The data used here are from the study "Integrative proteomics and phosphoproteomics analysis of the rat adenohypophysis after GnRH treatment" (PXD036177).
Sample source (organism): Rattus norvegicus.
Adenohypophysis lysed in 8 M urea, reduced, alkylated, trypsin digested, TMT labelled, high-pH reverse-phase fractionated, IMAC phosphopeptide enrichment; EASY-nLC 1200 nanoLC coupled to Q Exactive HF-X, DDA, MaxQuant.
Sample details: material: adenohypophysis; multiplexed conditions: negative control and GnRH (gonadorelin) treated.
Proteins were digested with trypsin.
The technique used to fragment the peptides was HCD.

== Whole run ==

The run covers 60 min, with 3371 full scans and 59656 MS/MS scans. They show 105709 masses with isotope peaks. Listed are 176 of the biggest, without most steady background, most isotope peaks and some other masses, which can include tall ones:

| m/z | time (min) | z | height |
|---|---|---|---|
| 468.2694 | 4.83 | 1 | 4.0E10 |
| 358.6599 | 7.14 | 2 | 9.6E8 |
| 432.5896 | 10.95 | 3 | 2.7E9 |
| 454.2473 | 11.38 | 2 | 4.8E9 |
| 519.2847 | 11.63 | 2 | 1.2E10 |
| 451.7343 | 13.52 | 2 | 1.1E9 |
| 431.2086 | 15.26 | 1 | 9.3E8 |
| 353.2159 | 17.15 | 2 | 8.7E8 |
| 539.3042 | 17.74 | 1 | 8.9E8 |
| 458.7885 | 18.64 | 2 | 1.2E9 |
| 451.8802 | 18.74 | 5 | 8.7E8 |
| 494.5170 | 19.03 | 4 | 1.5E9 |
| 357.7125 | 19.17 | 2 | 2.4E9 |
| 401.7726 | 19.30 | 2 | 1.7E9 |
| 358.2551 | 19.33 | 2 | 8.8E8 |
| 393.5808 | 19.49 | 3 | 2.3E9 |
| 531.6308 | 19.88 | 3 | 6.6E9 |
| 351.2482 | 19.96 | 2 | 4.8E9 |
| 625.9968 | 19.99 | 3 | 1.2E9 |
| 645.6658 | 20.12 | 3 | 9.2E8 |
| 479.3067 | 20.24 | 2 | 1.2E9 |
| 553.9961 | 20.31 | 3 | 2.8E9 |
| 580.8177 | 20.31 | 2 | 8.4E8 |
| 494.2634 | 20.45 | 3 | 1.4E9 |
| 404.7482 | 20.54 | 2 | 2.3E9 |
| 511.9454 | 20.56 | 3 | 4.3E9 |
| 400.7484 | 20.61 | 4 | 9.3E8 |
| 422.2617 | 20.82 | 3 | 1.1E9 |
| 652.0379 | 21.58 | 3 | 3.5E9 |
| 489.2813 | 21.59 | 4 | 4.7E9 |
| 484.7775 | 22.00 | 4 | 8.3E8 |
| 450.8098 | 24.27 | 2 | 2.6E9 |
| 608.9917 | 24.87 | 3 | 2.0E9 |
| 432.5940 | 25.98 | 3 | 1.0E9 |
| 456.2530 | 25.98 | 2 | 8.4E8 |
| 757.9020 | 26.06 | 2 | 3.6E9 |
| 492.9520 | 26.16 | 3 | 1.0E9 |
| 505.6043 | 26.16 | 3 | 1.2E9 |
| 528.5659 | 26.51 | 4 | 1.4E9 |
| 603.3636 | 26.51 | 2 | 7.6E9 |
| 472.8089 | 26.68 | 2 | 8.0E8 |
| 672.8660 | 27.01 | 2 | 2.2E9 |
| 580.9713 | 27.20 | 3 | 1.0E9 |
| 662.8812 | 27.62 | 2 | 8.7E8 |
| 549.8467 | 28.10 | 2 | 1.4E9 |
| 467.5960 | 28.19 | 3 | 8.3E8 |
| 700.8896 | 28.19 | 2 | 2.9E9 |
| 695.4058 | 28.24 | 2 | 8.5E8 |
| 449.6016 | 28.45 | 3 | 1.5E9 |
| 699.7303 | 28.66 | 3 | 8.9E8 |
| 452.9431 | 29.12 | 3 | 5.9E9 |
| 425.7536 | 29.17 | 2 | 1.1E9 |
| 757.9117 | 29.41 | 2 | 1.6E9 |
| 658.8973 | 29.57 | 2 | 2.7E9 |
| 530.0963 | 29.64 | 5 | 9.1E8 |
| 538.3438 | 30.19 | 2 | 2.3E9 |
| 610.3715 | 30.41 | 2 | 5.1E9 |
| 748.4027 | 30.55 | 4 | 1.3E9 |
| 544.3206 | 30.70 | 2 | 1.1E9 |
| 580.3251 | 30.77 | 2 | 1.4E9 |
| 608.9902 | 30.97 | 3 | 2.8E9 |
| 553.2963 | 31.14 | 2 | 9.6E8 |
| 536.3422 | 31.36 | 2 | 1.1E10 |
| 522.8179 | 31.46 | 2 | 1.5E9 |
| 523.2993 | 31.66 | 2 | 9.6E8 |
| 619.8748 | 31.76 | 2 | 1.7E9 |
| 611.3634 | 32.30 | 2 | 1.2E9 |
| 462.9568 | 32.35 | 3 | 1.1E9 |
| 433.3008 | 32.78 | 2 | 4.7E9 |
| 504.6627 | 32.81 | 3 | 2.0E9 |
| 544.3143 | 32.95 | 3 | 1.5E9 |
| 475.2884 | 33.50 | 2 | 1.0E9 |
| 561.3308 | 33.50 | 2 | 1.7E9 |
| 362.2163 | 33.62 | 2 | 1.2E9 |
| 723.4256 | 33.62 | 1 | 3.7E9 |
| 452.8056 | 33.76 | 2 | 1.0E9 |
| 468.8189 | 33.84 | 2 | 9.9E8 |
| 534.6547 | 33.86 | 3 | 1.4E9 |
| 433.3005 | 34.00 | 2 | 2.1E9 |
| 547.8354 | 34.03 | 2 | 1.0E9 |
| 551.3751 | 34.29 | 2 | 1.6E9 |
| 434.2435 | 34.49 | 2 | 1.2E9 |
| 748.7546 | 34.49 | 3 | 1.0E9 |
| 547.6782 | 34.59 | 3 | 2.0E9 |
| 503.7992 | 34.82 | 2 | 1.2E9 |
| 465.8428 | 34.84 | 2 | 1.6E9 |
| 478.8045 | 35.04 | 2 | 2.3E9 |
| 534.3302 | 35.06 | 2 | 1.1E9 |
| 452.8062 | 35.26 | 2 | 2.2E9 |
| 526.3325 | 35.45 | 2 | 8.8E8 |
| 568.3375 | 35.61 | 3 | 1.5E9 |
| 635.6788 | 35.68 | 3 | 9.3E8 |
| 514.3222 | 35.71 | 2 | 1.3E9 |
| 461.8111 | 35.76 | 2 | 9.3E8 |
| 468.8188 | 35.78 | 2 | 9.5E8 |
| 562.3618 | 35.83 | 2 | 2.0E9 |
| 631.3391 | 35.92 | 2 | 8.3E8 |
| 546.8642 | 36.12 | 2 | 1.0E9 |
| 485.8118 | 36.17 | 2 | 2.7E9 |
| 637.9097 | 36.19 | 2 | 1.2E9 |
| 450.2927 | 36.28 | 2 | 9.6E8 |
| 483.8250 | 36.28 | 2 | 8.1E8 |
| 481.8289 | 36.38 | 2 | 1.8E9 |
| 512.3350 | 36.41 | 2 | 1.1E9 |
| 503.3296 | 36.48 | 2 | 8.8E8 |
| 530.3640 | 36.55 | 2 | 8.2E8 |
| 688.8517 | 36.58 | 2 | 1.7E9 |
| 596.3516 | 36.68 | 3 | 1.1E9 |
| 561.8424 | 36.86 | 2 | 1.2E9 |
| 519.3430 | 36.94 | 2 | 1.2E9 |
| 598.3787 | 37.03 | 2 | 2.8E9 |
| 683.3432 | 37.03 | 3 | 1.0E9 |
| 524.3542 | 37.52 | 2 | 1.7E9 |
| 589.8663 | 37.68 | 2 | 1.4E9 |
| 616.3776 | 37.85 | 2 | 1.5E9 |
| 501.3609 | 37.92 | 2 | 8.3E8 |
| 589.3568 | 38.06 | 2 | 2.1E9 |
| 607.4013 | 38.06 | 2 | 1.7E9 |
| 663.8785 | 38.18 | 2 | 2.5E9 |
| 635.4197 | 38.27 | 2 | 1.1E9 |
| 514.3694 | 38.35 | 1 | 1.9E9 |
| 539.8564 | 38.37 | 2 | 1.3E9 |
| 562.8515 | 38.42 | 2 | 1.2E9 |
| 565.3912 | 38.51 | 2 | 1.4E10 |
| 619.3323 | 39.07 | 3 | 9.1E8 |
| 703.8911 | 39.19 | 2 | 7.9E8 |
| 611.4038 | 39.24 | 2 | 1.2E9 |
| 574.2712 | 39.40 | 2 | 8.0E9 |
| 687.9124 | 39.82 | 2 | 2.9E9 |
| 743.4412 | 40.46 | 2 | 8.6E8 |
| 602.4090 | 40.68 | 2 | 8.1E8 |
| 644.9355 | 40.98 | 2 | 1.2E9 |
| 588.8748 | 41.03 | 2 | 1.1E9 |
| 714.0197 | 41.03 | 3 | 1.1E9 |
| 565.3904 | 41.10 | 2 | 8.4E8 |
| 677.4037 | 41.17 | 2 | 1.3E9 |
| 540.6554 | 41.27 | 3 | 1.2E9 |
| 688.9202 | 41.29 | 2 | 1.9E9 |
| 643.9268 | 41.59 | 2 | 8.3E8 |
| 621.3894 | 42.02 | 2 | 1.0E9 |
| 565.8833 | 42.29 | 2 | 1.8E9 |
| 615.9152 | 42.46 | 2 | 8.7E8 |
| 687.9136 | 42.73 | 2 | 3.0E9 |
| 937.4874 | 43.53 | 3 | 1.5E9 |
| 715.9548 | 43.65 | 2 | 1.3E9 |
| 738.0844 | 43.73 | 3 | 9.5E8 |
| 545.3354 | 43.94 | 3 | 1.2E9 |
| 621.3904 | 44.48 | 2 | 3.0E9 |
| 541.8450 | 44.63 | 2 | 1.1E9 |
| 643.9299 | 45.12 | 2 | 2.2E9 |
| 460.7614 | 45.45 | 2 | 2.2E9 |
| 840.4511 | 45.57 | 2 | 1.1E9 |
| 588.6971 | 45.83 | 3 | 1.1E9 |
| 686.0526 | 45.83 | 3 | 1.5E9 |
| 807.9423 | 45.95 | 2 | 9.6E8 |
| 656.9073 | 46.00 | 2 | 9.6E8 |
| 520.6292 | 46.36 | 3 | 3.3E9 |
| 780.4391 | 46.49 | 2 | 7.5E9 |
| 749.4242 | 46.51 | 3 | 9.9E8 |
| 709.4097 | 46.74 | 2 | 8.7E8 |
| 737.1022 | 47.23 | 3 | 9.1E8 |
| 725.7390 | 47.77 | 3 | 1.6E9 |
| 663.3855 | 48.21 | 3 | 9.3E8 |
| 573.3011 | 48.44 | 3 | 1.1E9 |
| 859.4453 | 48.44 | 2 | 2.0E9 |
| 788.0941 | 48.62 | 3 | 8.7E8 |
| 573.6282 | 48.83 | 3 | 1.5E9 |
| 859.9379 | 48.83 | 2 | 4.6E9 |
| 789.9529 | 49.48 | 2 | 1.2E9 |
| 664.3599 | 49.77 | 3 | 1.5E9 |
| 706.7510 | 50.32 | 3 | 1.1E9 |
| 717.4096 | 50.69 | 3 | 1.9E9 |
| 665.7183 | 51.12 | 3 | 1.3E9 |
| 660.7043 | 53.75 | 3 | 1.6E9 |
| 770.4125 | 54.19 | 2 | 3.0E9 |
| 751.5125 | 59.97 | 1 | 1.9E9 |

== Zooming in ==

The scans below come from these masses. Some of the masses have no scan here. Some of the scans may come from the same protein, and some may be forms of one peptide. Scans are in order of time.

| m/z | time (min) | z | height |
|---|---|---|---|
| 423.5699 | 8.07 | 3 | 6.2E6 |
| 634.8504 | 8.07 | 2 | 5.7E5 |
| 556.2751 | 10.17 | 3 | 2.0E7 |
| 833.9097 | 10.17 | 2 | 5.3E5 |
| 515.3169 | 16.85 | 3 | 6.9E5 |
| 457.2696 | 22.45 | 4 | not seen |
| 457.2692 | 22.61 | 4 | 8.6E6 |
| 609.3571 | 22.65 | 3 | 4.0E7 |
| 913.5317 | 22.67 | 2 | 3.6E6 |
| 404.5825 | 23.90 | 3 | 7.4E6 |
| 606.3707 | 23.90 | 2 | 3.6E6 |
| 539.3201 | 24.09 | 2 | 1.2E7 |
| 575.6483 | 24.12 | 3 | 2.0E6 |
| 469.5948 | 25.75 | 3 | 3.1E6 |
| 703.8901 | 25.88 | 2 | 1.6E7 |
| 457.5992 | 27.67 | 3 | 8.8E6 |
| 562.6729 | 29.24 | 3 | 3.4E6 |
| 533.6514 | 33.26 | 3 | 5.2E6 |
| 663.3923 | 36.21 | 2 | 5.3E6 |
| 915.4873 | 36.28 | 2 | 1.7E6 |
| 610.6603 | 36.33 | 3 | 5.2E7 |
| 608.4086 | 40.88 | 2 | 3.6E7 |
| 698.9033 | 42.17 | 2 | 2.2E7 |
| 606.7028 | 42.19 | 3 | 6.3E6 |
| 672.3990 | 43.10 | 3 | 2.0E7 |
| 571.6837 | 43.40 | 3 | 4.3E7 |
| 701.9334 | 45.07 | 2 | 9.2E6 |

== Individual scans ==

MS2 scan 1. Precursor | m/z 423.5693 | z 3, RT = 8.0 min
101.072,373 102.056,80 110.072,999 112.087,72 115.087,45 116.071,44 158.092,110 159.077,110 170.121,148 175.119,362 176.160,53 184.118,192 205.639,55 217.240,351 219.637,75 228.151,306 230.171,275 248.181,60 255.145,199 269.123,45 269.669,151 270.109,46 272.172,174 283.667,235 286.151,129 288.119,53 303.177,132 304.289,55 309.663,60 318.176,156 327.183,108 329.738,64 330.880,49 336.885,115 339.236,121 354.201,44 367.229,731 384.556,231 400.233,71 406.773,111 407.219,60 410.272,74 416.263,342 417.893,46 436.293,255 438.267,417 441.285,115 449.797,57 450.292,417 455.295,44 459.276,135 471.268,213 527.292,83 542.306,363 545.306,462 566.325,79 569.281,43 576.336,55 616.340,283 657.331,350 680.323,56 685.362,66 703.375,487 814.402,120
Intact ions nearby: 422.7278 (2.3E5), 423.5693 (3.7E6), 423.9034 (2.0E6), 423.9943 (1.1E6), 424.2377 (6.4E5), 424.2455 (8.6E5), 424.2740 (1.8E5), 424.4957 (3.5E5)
Matched peaks: 175.119 y1 +R, 303.177 y2 +Q, 416.263 y3 +L, 545.306 y4 +E, 616.340 y5 +A, 703.375 y6 +S, 367.229 b1 +[TMT6plex]-H, 184.118 b1 2+, 438.267 b2 +A, 219.637 b2 2+, 566.325 b3 +Q, 283.667 b3 2+, 327.183 b4 2+ +S, 158.092 y1-NH3, 286.151 y2-NH3, 527.292 y4-H2O, 685.362 y6-H2O, 814.402 y7-NH3, 407.219 y7-H2O 2+, 318.176 b4-H2O 2+, 339.236 a1, 410.272 a2, 417.893 p-NH3 3+, 159.077 internal SA, 270.109 internal SAE-H2O, 288.119 internal SAE, 101.072 imm(Q), 102.056 imm(E), 110.072 imm(H), 112.087 imm(R-NH3), 230.171 cleaved tag
Sequence: [TMT6plex]-HAQSAELQR (confidence 99%)
Source protein: Atrophin-1 (Atn1, P54258) (or a close relative)

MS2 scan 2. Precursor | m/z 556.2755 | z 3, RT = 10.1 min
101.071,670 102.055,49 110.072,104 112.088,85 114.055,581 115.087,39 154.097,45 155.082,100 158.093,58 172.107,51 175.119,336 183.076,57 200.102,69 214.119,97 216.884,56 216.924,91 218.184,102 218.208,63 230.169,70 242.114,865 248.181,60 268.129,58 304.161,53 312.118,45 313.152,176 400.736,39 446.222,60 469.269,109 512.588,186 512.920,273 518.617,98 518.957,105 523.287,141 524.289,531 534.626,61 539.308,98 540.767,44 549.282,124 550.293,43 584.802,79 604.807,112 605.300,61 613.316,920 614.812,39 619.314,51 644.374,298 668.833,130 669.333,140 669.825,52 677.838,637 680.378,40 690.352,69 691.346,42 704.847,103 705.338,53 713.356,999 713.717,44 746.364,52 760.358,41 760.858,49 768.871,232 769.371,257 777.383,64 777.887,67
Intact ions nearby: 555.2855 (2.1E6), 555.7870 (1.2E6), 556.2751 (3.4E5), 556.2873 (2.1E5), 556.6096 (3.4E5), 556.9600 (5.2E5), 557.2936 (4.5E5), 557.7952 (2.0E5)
Matched peaks: 175.119 y1 +R, 644.374 y6, 469.269 y8 2+ +HR, 549.282 y9 2+ +C[Carbamidomethyl], 584.802 y10 2+ +A, 613.316 y11 2+ +G, 677.838 y12 2+ +E, 713.356 y13 2+ +A, 777.383 y14 2+ +Q, 114.055 b1 +[Acetyl]-A, 242.114 b2 +Q, 313.152 b3 +A, 158.093 y1-NH3, 540.767 y9-NH3 2+, 604.807 y11-NH3 2+, 668.833 y12-H2O 2+, 704.847 y13-NH3 2+, 768.871 y14-NH3 2+, 214.119 a2, 172.107 internal QA-CO, 200.102 internal QA, 101.071 imm(Q), 102.055 imm(E), 110.072 imm(H), 112.088 imm(R-NH3), 669.333 y12-H2O 2+ isotope, 769.371 y14-NH3 2+ isotope, 777.887 y14 2+ isotope
Sequence: [Acetyl]-AQAEGAC[Carbamidomethyl]HRPLATSR (confidence 99%)
Source protein: Vesicle transport protein USE1 (Use1, A0A8I6A1D9)

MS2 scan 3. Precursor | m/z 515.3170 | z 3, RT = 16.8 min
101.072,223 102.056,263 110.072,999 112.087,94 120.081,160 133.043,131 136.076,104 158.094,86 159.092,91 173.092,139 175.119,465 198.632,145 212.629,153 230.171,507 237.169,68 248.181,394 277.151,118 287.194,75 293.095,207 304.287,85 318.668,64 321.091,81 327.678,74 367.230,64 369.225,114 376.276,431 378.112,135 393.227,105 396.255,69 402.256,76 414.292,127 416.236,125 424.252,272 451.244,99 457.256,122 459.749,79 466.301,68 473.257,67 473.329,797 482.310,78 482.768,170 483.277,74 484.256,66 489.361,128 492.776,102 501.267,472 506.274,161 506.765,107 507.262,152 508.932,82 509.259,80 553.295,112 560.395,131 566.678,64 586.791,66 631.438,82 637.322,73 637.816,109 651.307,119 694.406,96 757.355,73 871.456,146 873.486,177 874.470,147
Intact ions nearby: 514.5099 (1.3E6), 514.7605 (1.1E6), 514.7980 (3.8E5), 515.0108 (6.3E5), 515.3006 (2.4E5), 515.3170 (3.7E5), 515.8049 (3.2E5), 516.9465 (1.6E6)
Matched peaks: -
Sequence: no confident match

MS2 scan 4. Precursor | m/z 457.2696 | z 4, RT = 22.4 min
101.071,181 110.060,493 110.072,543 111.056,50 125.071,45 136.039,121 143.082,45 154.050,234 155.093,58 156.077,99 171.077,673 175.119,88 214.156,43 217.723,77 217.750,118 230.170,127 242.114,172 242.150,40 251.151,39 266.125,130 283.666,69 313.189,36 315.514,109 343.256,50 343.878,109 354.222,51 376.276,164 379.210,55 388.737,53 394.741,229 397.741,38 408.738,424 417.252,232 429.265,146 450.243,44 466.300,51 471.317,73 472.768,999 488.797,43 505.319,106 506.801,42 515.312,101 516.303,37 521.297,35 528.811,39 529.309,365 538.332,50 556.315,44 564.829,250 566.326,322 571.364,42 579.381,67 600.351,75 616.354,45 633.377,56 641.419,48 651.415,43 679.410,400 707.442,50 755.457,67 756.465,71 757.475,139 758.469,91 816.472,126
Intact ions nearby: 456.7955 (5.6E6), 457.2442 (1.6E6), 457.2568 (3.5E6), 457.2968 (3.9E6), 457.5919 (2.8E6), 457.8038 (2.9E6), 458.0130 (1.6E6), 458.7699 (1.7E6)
Matched peaks: 376.276 y1 +K[TMT6plex], 505.319 y2 +E, 633.377 y3 +Q, 466.300 b2 +[TMT6plex]-HV, 579.381 b3 +I, 707.442 b4 +Q, 354.222 b4 2+, 397.741 b5 2+ +S, 616.354 y3-NH3, 388.737 b5-H2O 2+, 488.797 b7-H2O 2+, 101.071 imm(Q), 110.072 imm(H), 230.170 cleaved tag
Sequence: [TMT6plex]-HVIQSISAQQEK[TMT6plex] (confidence 90%)
Source protein: ATP synthase peripheral stalk subunit b, mitochondrial (Atp5pb, P19511)

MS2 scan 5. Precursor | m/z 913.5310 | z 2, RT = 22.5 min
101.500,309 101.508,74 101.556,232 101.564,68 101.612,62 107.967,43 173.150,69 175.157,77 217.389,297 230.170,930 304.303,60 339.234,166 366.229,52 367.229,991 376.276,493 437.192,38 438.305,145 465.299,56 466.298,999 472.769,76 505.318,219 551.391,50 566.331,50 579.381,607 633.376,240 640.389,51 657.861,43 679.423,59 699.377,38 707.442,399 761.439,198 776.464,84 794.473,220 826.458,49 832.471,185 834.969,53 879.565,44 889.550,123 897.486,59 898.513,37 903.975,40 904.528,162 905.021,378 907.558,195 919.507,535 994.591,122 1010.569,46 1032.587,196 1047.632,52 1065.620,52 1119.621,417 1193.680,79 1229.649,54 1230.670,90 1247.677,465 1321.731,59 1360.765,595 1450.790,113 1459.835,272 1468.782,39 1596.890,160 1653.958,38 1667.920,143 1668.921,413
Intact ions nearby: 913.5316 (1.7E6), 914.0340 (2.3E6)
The same neutral mass as scan 4, in a different charge state and at about the same time. Recurring here: scan 4's b2, b3, b4, y1, y2 and y3.
Matched peaks: 376.276 y1 +K[TMT6plex], 505.318 y2 +E, 633.376 y3 +Q, 761.439 y4 +Q, 832.471 y5 +A, 919.507 y6 +S, 1032.587 y7 +I, 1119.621 y8 +S, 1247.677 y9 +Q, 1360.765 y10 +I, 1459.835 y11 +V, 367.229 b1 +[TMT6plex]-H, 466.298 b2 +V, 579.381 b3 +I, 707.442 b4 +Q, 794.473 b5 +S, 907.558 b6 +I, 994.591 b7 +S, 1065.620 b8 +A, 1193.680 b9 +Q, 1321.731 b10 +Q, 1450.790 b11 +E, 776.464 b5-H2O, 889.550 b6-H2O, 339.234 a1, 438.305 a2, 551.391 a3, 879.565 a6, 904.528 p-H2O 2+, 905.021 p-NH3 2+, 230.170 cleaved tag
Sequence: [TMT6plex]-HVIQSISAQQEK[TMT6plex] (confidence 99%)
Source protein: ATP synthase peripheral stalk subunit b, mitochondrial (Atp5pb, P19511)

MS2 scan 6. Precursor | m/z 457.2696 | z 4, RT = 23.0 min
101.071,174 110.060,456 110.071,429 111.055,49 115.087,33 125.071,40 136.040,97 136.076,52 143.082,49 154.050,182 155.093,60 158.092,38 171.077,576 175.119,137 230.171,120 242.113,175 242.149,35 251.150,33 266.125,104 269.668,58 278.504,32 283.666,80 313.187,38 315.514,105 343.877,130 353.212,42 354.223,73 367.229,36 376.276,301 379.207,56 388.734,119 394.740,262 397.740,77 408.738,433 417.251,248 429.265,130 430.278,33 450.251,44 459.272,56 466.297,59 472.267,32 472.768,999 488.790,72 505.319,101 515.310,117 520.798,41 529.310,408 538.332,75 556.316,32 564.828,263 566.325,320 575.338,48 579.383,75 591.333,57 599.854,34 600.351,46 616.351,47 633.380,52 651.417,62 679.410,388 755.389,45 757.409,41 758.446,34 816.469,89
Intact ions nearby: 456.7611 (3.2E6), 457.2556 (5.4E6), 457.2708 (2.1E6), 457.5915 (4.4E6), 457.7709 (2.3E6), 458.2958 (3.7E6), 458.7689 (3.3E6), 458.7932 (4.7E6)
The same precursor as scan 4. Recurring here: scan 4's b2, b3, b4 2+, b5 2+, y1, y2 and y3.
Matched peaks: 376.276 y1 +K[TMT6plex], 505.319 y2 +E, 633.380 y3 +Q, 367.229 b1 +[TMT6plex]-H, 466.297 b2 +V, 579.383 b3 +I, 354.223 b4 2+ +Q, 397.740 b5 2+ +S, 616.351 y3-NH3, 388.734 b5-H2O 2+, 488.790 b7-H2O 2+, 101.071 imm(Q), 110.071 imm(H), 230.171 cleaved tag
Sequence: [TMT6plex]-HVIQSISAQQEK[TMT6plex] (confidence 99%)
Source protein: ATP synthase peripheral stalk subunit b, mitochondrial (Atp5pb, P19511)

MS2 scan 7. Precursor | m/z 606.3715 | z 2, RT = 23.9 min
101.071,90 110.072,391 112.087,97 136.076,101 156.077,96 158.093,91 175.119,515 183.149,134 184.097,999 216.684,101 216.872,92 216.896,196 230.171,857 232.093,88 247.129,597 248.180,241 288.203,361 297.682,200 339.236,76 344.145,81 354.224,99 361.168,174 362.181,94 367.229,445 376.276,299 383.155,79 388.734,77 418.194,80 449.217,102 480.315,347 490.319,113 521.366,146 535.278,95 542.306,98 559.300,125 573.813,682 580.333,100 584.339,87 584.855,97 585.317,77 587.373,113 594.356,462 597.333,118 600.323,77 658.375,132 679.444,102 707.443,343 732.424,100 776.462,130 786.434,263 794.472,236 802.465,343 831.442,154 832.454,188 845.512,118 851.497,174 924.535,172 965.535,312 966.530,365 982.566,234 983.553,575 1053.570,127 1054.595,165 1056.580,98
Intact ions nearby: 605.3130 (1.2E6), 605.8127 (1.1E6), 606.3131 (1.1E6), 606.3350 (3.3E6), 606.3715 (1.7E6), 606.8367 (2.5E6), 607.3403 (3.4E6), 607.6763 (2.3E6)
Matched peaks: 175.119 y1 +R, 288.203 y2 +L, 732.424 y6, 845.512 y7 +I, 367.229 b1 +[TMT6plex]-H, 480.315 b2 +I, 924.535 b6, 158.093 y1-NH3, 339.236 a1, 110.072 imm(H), 112.087 imm(R-NH3), 230.171 cleaved tag
Sequence: [TMT6plex]-HILTTELR (confidence 99%)
Source protein: Transformation/transcription domain-associated protein (Trrap, A0ABK0M266)

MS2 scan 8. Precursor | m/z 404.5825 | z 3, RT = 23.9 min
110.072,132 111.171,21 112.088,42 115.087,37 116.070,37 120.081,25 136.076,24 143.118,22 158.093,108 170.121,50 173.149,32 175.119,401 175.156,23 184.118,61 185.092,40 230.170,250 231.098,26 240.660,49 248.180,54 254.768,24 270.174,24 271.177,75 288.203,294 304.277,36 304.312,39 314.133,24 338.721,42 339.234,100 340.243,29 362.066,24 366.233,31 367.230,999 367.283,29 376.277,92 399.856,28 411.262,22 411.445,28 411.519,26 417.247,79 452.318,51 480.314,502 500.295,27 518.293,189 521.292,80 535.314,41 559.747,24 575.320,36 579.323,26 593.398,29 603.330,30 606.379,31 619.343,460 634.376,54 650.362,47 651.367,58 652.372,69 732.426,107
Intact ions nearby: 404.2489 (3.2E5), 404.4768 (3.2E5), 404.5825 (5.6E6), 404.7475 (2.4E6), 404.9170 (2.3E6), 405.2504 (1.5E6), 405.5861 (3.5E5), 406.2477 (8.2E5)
The same neutral mass as scan 7, at another charge and at about the same time. Shared peaks include that scan's b1, b2, y1, y2 and y6.
Matched peaks: 175.119 y1 +R, 288.203 y2 +L, 417.247 y3 +E, 518.293 y4 +T, 619.343 y5 +T, 732.426 y6 +L, 367.230 b1 +[TMT6plex]-H, 184.118 b1 2+, 480.314 b2 +I, 240.660 b2 2+, 593.398 b3 +L, 158.093 y1-NH3, 271.177 y2-NH3, 338.721 b4-H2O 2+, 339.234 a1, 452.318 a2, 231.098 internal TE, 110.072 imm(H), 112.088 imm(R-NH3), 230.170 cleaved tag
Sequence: [TMT6plex]-HILTTELR (confidence 99%)
Source protein: Transformation/transcription domain-associated protein (Trrap, A0ABK0M266)

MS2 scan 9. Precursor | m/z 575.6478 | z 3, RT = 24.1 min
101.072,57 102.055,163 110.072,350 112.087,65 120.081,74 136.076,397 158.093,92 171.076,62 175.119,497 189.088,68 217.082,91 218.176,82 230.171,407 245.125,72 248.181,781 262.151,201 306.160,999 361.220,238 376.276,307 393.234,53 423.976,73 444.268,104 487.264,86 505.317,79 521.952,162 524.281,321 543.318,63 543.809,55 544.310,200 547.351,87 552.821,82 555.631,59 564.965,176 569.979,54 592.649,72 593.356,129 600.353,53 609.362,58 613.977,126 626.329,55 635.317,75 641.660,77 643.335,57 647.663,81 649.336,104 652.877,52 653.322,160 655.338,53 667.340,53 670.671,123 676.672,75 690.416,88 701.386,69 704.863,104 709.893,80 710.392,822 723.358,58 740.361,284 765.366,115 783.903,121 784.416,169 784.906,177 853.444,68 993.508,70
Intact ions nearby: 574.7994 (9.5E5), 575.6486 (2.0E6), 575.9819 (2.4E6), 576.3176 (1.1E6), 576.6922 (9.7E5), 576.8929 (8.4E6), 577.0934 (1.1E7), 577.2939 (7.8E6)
Matched peaks: 175.119 y1 +R, 306.160 y2 +M, 552.821 b6 2+, 609.362 b7 2+ +L, 652.877 b8 2+ +S, 710.392 b9 2+ +D, 158.093 y1-NH3, 543.809 b6-H2O 2+, 544.310 b6-NH3 2+, 600.353 b7-H2O 2+, 701.386 b9-H2O 2+, 102.055 imm(E), 112.087 imm(R-NH3), 230.171 cleaved tag
Sequence: [TMT6plex]-TK[TMT6plex]AEESLSDMR (confidence 95%)
Source protein: Ankycorbin (Rai14, Q5U312)

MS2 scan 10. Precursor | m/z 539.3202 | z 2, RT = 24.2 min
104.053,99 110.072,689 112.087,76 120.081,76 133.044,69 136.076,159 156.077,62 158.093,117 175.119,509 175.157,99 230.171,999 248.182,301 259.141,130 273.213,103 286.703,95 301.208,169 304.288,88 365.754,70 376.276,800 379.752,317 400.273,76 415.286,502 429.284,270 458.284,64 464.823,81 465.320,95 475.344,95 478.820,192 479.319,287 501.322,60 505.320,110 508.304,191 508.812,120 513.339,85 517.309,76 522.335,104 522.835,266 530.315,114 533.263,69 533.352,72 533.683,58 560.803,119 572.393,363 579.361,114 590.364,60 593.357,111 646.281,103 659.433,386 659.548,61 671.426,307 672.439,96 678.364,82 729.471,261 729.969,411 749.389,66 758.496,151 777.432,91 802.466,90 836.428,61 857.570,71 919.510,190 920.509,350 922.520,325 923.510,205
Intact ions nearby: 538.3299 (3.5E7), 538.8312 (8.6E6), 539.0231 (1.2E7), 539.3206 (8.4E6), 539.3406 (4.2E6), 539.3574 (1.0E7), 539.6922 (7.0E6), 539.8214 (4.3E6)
Matched peaks: 175.119 y1 +R, 678.364 y6, 777.432 y7 +V, 301.208 b1 +[TMT6plex]-A, 400.273 b2 +V, 501.322 b3 +T, 671.426 b5 +AV, 802.466 b6 +M, 158.093 y1-NH3, 259.141 y2-NH3, 273.213 a1, 530.315 p-H2O 2+, 104.053 imm(M), 112.087 imm(R-NH3), 230.171 cleaved tag
Sequence: [TMT6plex]-AVTAVMTR (confidence 99%)
Source protein: Transformation/transcription domain-associated protein (Trrap, A0ABK0M266)
Likely co-fragmented peptide: [TMT6plex]-K[TMT6plex]GNVVSPVK[TMT6plex] (3+, m/z 539.02): 376.276 y1, 475.344 y2, 572.393 y3, 659.433 y4, 758.496 b3, 857.570 y6

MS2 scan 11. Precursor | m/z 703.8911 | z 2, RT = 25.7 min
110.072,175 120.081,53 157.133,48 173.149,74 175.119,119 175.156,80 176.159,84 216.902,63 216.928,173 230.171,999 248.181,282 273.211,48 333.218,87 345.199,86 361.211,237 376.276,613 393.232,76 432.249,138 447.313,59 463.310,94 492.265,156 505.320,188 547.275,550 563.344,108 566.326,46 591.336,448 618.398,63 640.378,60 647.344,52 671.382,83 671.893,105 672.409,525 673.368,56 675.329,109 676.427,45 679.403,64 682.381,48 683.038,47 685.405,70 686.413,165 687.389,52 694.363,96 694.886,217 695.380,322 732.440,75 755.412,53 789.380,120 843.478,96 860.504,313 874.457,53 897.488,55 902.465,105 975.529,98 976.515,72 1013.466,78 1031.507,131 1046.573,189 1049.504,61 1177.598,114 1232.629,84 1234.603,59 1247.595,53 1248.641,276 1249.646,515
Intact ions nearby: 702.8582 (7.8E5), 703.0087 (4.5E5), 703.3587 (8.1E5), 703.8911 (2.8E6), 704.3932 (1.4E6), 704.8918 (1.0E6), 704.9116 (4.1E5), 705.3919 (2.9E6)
Matched peaks: 376.276 y1 +K[TMT6plex], 505.320 y2 +E, 618.398 y3 +L, 732.440 y4 +N, 860.504 y5 +Q, 975.529 y6 +D, 1046.573 y7 +A, 361.211 b1 +[TMT6plex]-M, 432.249 b2 +A, 547.275 b3 +D, 675.329 b4 +Q, 789.380 b5 +N, 902.465 b6 +L, 1031.507 b7 +E, 843.478 y5-NH3, 333.218 a1, 694.886 p-H2O 2+, 695.380 p-NH3 2+, 230.171 cleaved tag
Sequence: [TMT6plex]-MADQNLEK[TMT6plex] (confidence 99%)
Source protein: Vesicle transport protein USE1 (Use1, A0A8I6A1D9)

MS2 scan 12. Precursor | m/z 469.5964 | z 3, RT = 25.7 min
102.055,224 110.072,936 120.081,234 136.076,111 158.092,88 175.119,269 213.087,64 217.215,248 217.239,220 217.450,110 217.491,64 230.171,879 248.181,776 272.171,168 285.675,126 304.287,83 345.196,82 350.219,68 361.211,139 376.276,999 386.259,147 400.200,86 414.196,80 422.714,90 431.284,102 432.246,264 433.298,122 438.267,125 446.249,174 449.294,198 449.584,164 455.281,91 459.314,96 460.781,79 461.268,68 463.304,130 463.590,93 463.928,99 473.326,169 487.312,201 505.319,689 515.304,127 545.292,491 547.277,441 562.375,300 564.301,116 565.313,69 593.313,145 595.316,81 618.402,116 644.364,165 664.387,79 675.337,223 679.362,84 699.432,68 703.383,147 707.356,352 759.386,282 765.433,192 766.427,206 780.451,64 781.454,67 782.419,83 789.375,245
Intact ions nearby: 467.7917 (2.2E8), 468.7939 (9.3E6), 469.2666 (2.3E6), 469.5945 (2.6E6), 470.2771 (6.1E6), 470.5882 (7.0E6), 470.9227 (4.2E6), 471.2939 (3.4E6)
The same neutral mass as scan 11, at another charge and at about the same time. Shared peaks include scan 11's b1, b2, b3, b4, b5, y1, y2 and y3.
Matched peaks: 376.276 y1 +K[TMT6plex], 505.319 y2 +E, 618.402 y3 +L, 361.211 b1 +[TMT6plex]-M, 432.246 b2 +A, 547.277 b3 +D, 675.337 b4 +Q, 789.375 b5 +N, 487.312 y2-H2O, 463.590 p-H2O 3+, 102.055 imm(E), 230.171 cleaved tag, 463.928 p-H2O 3+ isotope
Sequence: [TMT6plex]-MADQNLEK[TMT6plex] (confidence 99%)
Source protein: Vesicle transport protein USE1 (Use1, A0A8I6A1D9)

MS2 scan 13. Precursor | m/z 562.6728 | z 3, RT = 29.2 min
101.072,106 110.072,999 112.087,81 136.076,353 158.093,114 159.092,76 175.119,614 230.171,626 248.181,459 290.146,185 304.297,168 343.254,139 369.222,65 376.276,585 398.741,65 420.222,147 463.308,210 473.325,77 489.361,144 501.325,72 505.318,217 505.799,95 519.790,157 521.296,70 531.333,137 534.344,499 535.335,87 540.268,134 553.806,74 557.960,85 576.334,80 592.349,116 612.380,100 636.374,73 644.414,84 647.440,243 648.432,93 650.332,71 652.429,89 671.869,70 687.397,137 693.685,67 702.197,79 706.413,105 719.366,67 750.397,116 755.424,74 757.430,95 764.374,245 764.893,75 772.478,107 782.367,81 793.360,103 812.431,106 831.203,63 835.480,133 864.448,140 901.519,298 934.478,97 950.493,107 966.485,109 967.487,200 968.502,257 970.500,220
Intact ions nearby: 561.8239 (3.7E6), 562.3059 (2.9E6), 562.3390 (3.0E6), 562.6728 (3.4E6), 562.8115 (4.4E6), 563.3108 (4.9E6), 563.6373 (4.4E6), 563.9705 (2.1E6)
Matched peaks: 376.276 y1 +K[TMT6plex], 463.308 y2 +S, 534.344 y3 +A, 521.296 y7 2+, 531.333 b3 +[TMT6plex]-TVT, 644.414 b4 +L, 772.478 b5 +Q, 901.519 b6 +E, 519.790 b7 2+ +H, 576.334 b8 2+ +L, 101.072 imm(Q), 110.072 imm(H), 230.171 cleaved tag
Sequence: [TMT6plex]-TVTLQEHLASK[TMT6plex] selected as M+1 (confidence 99%)
Source protein: Ankycorbin (Rai14, Q5U312)

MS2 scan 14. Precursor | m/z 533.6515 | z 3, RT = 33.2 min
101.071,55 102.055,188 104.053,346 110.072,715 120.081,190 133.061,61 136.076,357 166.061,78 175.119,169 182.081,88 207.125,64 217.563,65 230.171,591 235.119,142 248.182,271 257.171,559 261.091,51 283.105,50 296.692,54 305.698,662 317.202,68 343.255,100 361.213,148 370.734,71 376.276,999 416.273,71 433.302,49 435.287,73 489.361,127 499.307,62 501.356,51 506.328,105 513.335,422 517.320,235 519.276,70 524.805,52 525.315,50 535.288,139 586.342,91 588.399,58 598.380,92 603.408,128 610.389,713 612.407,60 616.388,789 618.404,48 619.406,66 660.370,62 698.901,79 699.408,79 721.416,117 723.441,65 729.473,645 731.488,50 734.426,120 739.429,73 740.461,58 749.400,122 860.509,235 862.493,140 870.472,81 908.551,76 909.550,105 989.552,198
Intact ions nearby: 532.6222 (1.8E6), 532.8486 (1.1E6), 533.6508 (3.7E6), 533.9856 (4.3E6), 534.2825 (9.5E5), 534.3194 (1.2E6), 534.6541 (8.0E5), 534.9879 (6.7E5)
Matched peaks: 376.276 y1 +K[TMT6plex], 513.335 y2 +H, 257.171 y2 2+, 610.389 y3 +P, 305.698 y3 2+, 739.429 y4 +E, 870.472 y5 +M, 317.202 b1 +[TMT6plex]-S, 416.273 b2 +V, 517.320 b3 +T, 616.388 b4 +V, 729.473 b5 +I, 860.509 b6 +M, 989.552 b7 +E, 721.416 y4-H2O, 361.213 y4-H2O 2+, 499.307 b3-H2O, 598.380 b4-H2O, 207.125 internal PH-CO, 235.119 internal PH, 261.091 internal ME, 102.055 imm(E), 104.053 imm(M), 110.072 imm(H), 230.171 cleaved tag
Sequence: [TMT6plex]-SVTVIMEPHK[TMT6plex] (confidence 99%)
Source protein: Transformation/transcription domain-associated protein (Trrap, A0ABK0M266)

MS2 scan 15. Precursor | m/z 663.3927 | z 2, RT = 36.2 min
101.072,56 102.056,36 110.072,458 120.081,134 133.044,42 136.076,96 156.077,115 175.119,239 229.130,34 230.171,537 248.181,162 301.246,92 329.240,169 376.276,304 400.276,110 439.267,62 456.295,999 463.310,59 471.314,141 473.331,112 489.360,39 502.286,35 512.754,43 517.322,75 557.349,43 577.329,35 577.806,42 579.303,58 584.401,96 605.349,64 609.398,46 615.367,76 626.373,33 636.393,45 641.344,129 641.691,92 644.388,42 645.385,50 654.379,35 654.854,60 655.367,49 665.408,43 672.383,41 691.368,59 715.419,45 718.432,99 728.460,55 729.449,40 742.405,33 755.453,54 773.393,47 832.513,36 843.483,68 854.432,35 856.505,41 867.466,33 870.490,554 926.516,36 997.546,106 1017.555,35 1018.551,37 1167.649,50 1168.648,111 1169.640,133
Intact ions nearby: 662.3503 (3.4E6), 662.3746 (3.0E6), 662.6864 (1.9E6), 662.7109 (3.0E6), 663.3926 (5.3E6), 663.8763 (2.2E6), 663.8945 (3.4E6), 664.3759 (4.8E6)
Matched peaks: 175.119 y1 +R, 456.295 y4 +PLA, 926.516 y9, 997.546 y10 +A, 329.240 b1 +[TMT6plex]-V, 400.276 b2 +A, 471.314 b3 +A, 584.401 b4 +L, 870.490 b7 +GND, 229.130 y2-NH3, 439.267 y4-NH3, 301.246 a1, 230.171 cleaved tag
Sequence: [TMT6plex]-VAALGNDPLAR (confidence 99%)
Source protein: Atrophin-1 (Atn1, P54258)

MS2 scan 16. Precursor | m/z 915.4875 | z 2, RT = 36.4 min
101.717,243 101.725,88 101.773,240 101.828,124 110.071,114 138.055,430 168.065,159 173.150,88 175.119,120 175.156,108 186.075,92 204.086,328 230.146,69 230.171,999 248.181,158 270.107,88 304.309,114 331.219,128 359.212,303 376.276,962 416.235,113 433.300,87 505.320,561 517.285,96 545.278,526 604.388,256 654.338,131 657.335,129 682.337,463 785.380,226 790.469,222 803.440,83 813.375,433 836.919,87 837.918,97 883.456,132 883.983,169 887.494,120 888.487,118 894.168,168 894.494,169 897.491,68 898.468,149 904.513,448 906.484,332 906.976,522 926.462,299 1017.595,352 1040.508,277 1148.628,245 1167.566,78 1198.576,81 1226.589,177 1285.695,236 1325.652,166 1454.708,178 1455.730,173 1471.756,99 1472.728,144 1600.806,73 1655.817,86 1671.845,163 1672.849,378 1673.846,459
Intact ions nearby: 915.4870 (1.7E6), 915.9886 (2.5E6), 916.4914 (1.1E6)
Matched peaks: 376.276 y1 +K[TMT6plex], 505.320 y2 +E, 604.388 y3 +V, 790.469 y4 +W, 904.513 y5 +N, 1017.595 y6 +I, 1148.628 y7 +M, 1285.695 y8 +H, 1471.756 y10 +GE, 359.212 b1 +[TMT6plex]-E, 416.235 b2 +G, 545.278 b3 +E, 682.337 b4 +H, 813.375 b5 +M, 926.462 b6 +I, 1040.508 b7 +N, 1226.589 b8 +W, 1325.652 b9 +V, 1454.708 b10 +E, 887.494 y5-NH3, 331.219 a1, 517.285 a3, 654.338 a4, 785.380 a5, 898.468 a6, 906.484 p-H2O 2+, 906.976 p-NH3 2+, 110.071 imm(H), 230.171 cleaved tag
Sequence: [TMT6plex]-EGEHMINWVEK[TMT6plex] (confidence 99%)
Source protein: ATP synthase peripheral stalk subunit b, mitochondrial (Atp5pb, P19511)

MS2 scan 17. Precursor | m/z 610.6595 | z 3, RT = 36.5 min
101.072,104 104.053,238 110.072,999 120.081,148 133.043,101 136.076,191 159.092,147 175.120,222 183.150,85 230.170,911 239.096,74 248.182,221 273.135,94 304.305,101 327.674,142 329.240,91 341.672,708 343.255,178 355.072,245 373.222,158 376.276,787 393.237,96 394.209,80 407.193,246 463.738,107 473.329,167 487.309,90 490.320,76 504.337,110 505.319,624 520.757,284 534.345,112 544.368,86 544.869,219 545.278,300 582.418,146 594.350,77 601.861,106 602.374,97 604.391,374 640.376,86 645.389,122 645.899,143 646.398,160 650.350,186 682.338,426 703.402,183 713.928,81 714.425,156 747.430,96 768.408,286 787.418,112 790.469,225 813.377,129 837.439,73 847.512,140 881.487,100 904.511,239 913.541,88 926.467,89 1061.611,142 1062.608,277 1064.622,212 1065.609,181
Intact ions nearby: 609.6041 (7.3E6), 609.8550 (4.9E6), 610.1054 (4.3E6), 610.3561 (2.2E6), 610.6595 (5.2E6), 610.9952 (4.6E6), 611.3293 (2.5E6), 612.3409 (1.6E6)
Same neutral mass as scan 16, at another charge and at about the same time. Shared peaks include that scan's b4, b5, b6, y1, y2, y3, y4 and y5.
Matched peaks: 376.276 y1 +K[TMT6plex], 505.319 y2 +E, 604.391 y3 +V, 790.469 y4 +W, 904.511 y5 +N, 545.278 b3 +[TMT6plex]-EGE, 682.338 b4 +H, 341.672 b4 2+, 813.377 b5 +M, 407.193 b5 2+, 926.467 b6 +I, 463.738 b6 2+, 520.757 b7 2+ +N, 487.309 y2-H2O, 104.053 imm(M), 110.072 imm(H), 159.092 imm(W), 230.170 cleaved tag
Sequence: [TMT6plex]-EGEHMINWVEK[TMT6plex] (confidence 99%)
Source protein: ATP synthase peripheral stalk subunit b, mitochondrial (Atp5pb, P19511)

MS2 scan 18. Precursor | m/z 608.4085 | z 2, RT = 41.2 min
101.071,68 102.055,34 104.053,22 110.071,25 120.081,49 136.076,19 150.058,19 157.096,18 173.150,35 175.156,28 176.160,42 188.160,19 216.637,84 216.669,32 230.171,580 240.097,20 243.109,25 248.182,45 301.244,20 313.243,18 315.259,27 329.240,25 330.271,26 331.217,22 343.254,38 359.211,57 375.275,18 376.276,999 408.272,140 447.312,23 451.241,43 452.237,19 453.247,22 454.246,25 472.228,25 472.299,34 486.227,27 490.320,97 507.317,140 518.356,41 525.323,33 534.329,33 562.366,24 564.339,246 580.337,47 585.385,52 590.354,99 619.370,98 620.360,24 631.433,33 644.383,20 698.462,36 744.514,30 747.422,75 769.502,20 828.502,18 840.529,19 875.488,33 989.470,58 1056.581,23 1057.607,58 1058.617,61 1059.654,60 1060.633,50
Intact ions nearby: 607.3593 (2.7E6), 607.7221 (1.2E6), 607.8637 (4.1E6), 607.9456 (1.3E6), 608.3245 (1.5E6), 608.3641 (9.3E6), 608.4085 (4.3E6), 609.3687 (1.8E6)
Matched peaks: 376.276 y1 +K[TMT6plex], 447.312 y2 +A, 518.356 y3 +A, 631.433 y4 +I, 744.514 y5 +L, 359.211 b1 +[TMT6plex]-E, 472.299 b2 +L, 585.385 b3 +L, 698.462 b4 +I, 769.502 b5 +A, 840.529 b6 +A, 331.217 a1, 102.055 imm(E), 230.171 cleaved tag
Sequence: [TMT6plex]-ELLIAAK[TMT6plex] (confidence 40%) / [TMT6plex]-ELLLAAK[TMT6plex] (confidence 40%) / [TMT6plex]-EILLAAK[TMT6plex] (confidence 20%)
Source protein: Transformation/transcription domain-associated protein (Trrap, A0ABK0M266)

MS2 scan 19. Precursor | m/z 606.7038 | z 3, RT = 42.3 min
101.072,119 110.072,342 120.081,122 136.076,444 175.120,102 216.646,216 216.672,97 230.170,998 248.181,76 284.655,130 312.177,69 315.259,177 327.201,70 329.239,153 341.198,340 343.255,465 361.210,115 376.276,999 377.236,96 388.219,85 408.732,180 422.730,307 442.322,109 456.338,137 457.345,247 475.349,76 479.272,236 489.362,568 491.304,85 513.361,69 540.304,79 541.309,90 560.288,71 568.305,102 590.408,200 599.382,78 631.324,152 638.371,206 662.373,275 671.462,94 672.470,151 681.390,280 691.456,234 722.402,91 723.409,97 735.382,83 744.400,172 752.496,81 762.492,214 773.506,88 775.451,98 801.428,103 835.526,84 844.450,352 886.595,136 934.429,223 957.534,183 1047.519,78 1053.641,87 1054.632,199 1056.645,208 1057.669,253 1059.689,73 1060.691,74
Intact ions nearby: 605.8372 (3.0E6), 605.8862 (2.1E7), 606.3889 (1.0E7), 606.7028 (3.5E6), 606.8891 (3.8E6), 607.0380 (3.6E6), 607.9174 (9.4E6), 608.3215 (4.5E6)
Matched peaks: 376.276 y1 +K[TMT6plex], 489.362 y2 +L, 590.408 y3 +T, 691.456 y4 +T, 762.492 y5 +A, 568.305 b3 +[TMT6plex]-HSN, 284.655 b3 2+, 681.390 b4 +L, 341.198 b4 2+, 844.450 b5 +Y, 422.730 b5 2+, 957.534 b6 +L, 479.272 b6 2+, 540.304 a3, 110.072 imm(H), 136.076 imm(Y), 230.170 cleaved tag
Sequence: [TMT6plex]-HSNLYLVATTLK[TMT6plex] (confidence 99%)
Source protein: AP-1 complex subunit mu-2 (Ap1m2, D3ZRP6)

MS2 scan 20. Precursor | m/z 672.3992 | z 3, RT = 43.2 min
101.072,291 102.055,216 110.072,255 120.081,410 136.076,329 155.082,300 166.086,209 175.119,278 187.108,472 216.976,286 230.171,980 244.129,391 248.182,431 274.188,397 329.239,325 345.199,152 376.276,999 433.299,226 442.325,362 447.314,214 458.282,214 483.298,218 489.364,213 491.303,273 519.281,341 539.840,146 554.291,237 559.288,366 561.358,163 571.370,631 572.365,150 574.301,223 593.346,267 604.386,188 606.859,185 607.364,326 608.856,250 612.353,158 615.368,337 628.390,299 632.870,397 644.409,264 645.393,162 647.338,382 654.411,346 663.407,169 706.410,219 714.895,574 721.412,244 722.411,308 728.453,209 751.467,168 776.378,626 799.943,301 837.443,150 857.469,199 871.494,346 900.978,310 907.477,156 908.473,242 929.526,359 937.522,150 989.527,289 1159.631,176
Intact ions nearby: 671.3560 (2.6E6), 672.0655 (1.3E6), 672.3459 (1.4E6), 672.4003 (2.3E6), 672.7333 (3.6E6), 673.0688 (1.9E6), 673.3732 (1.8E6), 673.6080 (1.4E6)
Matched peaks: 376.276 y1 +K[TMT6plex], 491.303 y2 +D, 604.386 y3 +I, 751.467 y4 +F, 937.522 y6 +GE, 714.895 y11 2+, 483.298 b5 2+, 539.840 b6 2+ +I, 632.870 b8 2+ +GE, 706.410 b9 2+ +F, 102.055 imm(E), 120.081 imm(F), 136.076 imm(Y), 230.171 cleaved tag
Sequence: [TMT6plex]-K[TMT6plex]YGASIGEFIDK[TMT6plex] (confidence 99%)
Source protein: ATP synthase peripheral stalk subunit b, mitochondrial (Atp5pb, P19511)

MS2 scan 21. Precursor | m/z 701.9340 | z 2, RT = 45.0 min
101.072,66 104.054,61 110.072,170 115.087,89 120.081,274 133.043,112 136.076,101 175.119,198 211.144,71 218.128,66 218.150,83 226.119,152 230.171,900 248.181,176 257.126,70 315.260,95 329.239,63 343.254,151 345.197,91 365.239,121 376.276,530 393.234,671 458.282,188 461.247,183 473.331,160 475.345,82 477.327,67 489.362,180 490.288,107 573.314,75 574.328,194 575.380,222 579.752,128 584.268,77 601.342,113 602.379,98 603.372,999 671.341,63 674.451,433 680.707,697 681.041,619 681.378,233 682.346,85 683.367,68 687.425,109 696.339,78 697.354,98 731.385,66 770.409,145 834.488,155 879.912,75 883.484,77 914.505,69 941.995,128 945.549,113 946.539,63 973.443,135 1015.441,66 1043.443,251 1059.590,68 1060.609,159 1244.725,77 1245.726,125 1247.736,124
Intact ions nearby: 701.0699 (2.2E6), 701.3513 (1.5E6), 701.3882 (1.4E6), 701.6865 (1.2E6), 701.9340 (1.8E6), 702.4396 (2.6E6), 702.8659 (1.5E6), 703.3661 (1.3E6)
Matched peaks: 376.276 y1 +K[TMT6plex], 489.362 y2 +I, 1060.609 y7, 343.254 b1 +[TMT6plex]-I, 914.505 b6, 315.260 a1, 230.171 cleaved tag
Sequence: [TMT6plex]-IAQ[Deamidated]LEEIK[TMT6plex] (confidence 25%) / something unlisted (confidence 75%)
Source protein: ATP synthase peripheral stalk subunit b, mitochondrial (Atp5pb, P19511), if the peptide is right

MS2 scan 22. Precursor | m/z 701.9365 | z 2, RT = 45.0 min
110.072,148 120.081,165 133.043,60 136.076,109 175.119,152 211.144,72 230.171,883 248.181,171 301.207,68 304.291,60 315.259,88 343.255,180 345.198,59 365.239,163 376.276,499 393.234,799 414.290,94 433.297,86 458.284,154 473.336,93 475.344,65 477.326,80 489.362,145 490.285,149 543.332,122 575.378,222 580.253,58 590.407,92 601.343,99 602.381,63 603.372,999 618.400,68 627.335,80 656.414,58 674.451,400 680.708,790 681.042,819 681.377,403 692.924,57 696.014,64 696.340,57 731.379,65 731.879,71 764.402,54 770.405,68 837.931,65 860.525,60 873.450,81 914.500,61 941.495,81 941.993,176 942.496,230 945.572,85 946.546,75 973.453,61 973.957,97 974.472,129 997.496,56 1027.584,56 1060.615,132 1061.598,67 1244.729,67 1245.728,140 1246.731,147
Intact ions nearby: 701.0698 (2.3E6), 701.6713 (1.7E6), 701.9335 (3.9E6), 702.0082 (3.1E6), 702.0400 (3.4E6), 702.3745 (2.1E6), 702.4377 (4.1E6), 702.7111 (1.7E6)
Matched peaks: 376.276 y1 +K[TMT6plex], 489.362 y2 +I, 618.400 y3 +E, 860.525 y5 +LE, 1060.615 y7 +AQ[Deamidated], 343.255 b1 +[TMT6plex]-I, 414.290 b2 +A, 543.332 b3 +Q[Deamidated], 656.414 b4 +L, 914.500 b6 +EE, 1027.584 b7 +I, 315.259 a1, 692.924 p-H2O 2+, 230.171 cleaved tag
Sequence: [TMT6plex]-IAQ[Deamidated]LEEIK[TMT6plex] (confidence 85%) / something unlisted (confidence 15%)
Source protein: ATP synthase peripheral stalk subunit b, mitochondrial (Atp5pb, P19511)

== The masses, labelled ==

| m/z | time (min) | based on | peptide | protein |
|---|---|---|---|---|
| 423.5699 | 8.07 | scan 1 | [TMT6plex]-HAQSAELQR | Atn1 (or a close relative) |
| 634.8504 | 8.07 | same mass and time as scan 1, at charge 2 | [TMT6plex]-HAQSAELQR | Atn1 (or a close relative) |
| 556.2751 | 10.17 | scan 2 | [Acetyl]-AQAEGAC[Carbamidomethyl]HRPLATSR | Use1 |
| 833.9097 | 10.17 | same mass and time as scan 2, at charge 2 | [Acetyl]-AQAEGAC[Carbamidomethyl]HRPLATSR | Use1 |
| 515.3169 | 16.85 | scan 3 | unknown | - |
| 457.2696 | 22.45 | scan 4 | [TMT6plex]-HVIQSISAQQEK[TMT6plex] | Atp5pb |
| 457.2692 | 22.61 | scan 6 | [TMT6plex]-HVIQSISAQQEK[TMT6plex] | Atp5pb |
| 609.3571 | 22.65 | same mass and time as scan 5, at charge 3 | [TMT6plex]-HVIQSISAQQEK[TMT6plex] | Atp5pb |
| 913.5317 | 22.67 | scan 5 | [TMT6plex]-HVIQSISAQQEK[TMT6plex] | Atp5pb |
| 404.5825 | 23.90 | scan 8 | [TMT6plex]-HILTTELR | Trrap |
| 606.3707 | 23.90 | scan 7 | [TMT6plex]-HILTTELR | Trrap |
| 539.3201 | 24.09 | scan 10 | [TMT6plex]-AVTAVMTR | Trrap |
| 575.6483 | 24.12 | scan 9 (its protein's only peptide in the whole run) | [TMT6plex]-TK[TMT6plex]AEESLSDMR | Rai14 (rests on one peptide) |
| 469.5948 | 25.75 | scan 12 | [TMT6plex]-MADQNLEK[TMT6plex] | Use1 |
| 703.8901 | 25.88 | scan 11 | [TMT6plex]-MADQNLEK[TMT6plex] | Use1 |
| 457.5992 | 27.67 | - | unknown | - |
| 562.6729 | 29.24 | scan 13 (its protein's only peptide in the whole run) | [TMT6plex]-TVTLQEHLASK[TMT6plex] selected as M+1 | Rai14 (rests on one peptide) |
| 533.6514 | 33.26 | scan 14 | [TMT6plex]-SVTVIMEPHK[TMT6plex] | Trrap |
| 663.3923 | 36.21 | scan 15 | [TMT6plex]-VAALGNDPLAR | Atn1 |
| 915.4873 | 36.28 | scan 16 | [TMT6plex]-EGEHMINWVEK[TMT6plex] | Atp5pb |
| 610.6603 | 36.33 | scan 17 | [TMT6plex]-EGEHMINWVEK[TMT6plex] | Atp5pb |
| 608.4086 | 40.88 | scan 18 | [TMT6plex]-ELLIAAK[TMT6plex] (I or L uncertain) | Trrap |
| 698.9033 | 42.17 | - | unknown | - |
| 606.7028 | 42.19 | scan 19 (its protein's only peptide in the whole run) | [TMT6plex]-HSNLYLVATTLK[TMT6plex] | Ap1m2 (rests on one peptide) |
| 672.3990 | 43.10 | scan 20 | [TMT6plex]-K[TMT6plex]YGASIGEFIDK[TMT6plex] | Atp5pb |
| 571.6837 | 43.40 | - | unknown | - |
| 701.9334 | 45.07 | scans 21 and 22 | [TMT6plex]-IAQ[Deamidated]LEEIK[TMT6plex] | Atp5pb |

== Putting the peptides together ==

- Scans 1 and 15: 2 peptides of Atrophin-1 (Atn1, P54258). These scans cover residues 1024-1034 and 1137-1145 of its 1183 residues. 1 of the peptides could also come from a close relative.
- Scans 2, 11 and 12: 2 peptides of Vesicle transport protein USE1 (Use1, A0A8I6A1D9). These scans cover residues 11-25 and 227-234 of its 279 residues.
- Scans 4, 5, 6, 16, 17, 20 and 22: 4 peptides of ATP synthase peripheral stalk subunit b, mitochondrial (Atp5pb, P19511). These scans cover residues 115-126, 132-139 and 211-233 of its 256 residues. Scan 21 may belong here too.
- Scans 7, 8, 10, 14 and 18: 4 peptides of Transformation/transcription domain-associated protein (Trrap, A0ABK0M266). These scans cover residues 330-344, 1275-1284 and 3854-3861 of its 3899 residues.
- Scans 9 and 13: 2 peptides of Ankycorbin (Rai14, Q5U312). These scans cover residues 691-701 and 749-759 of its 978 residues.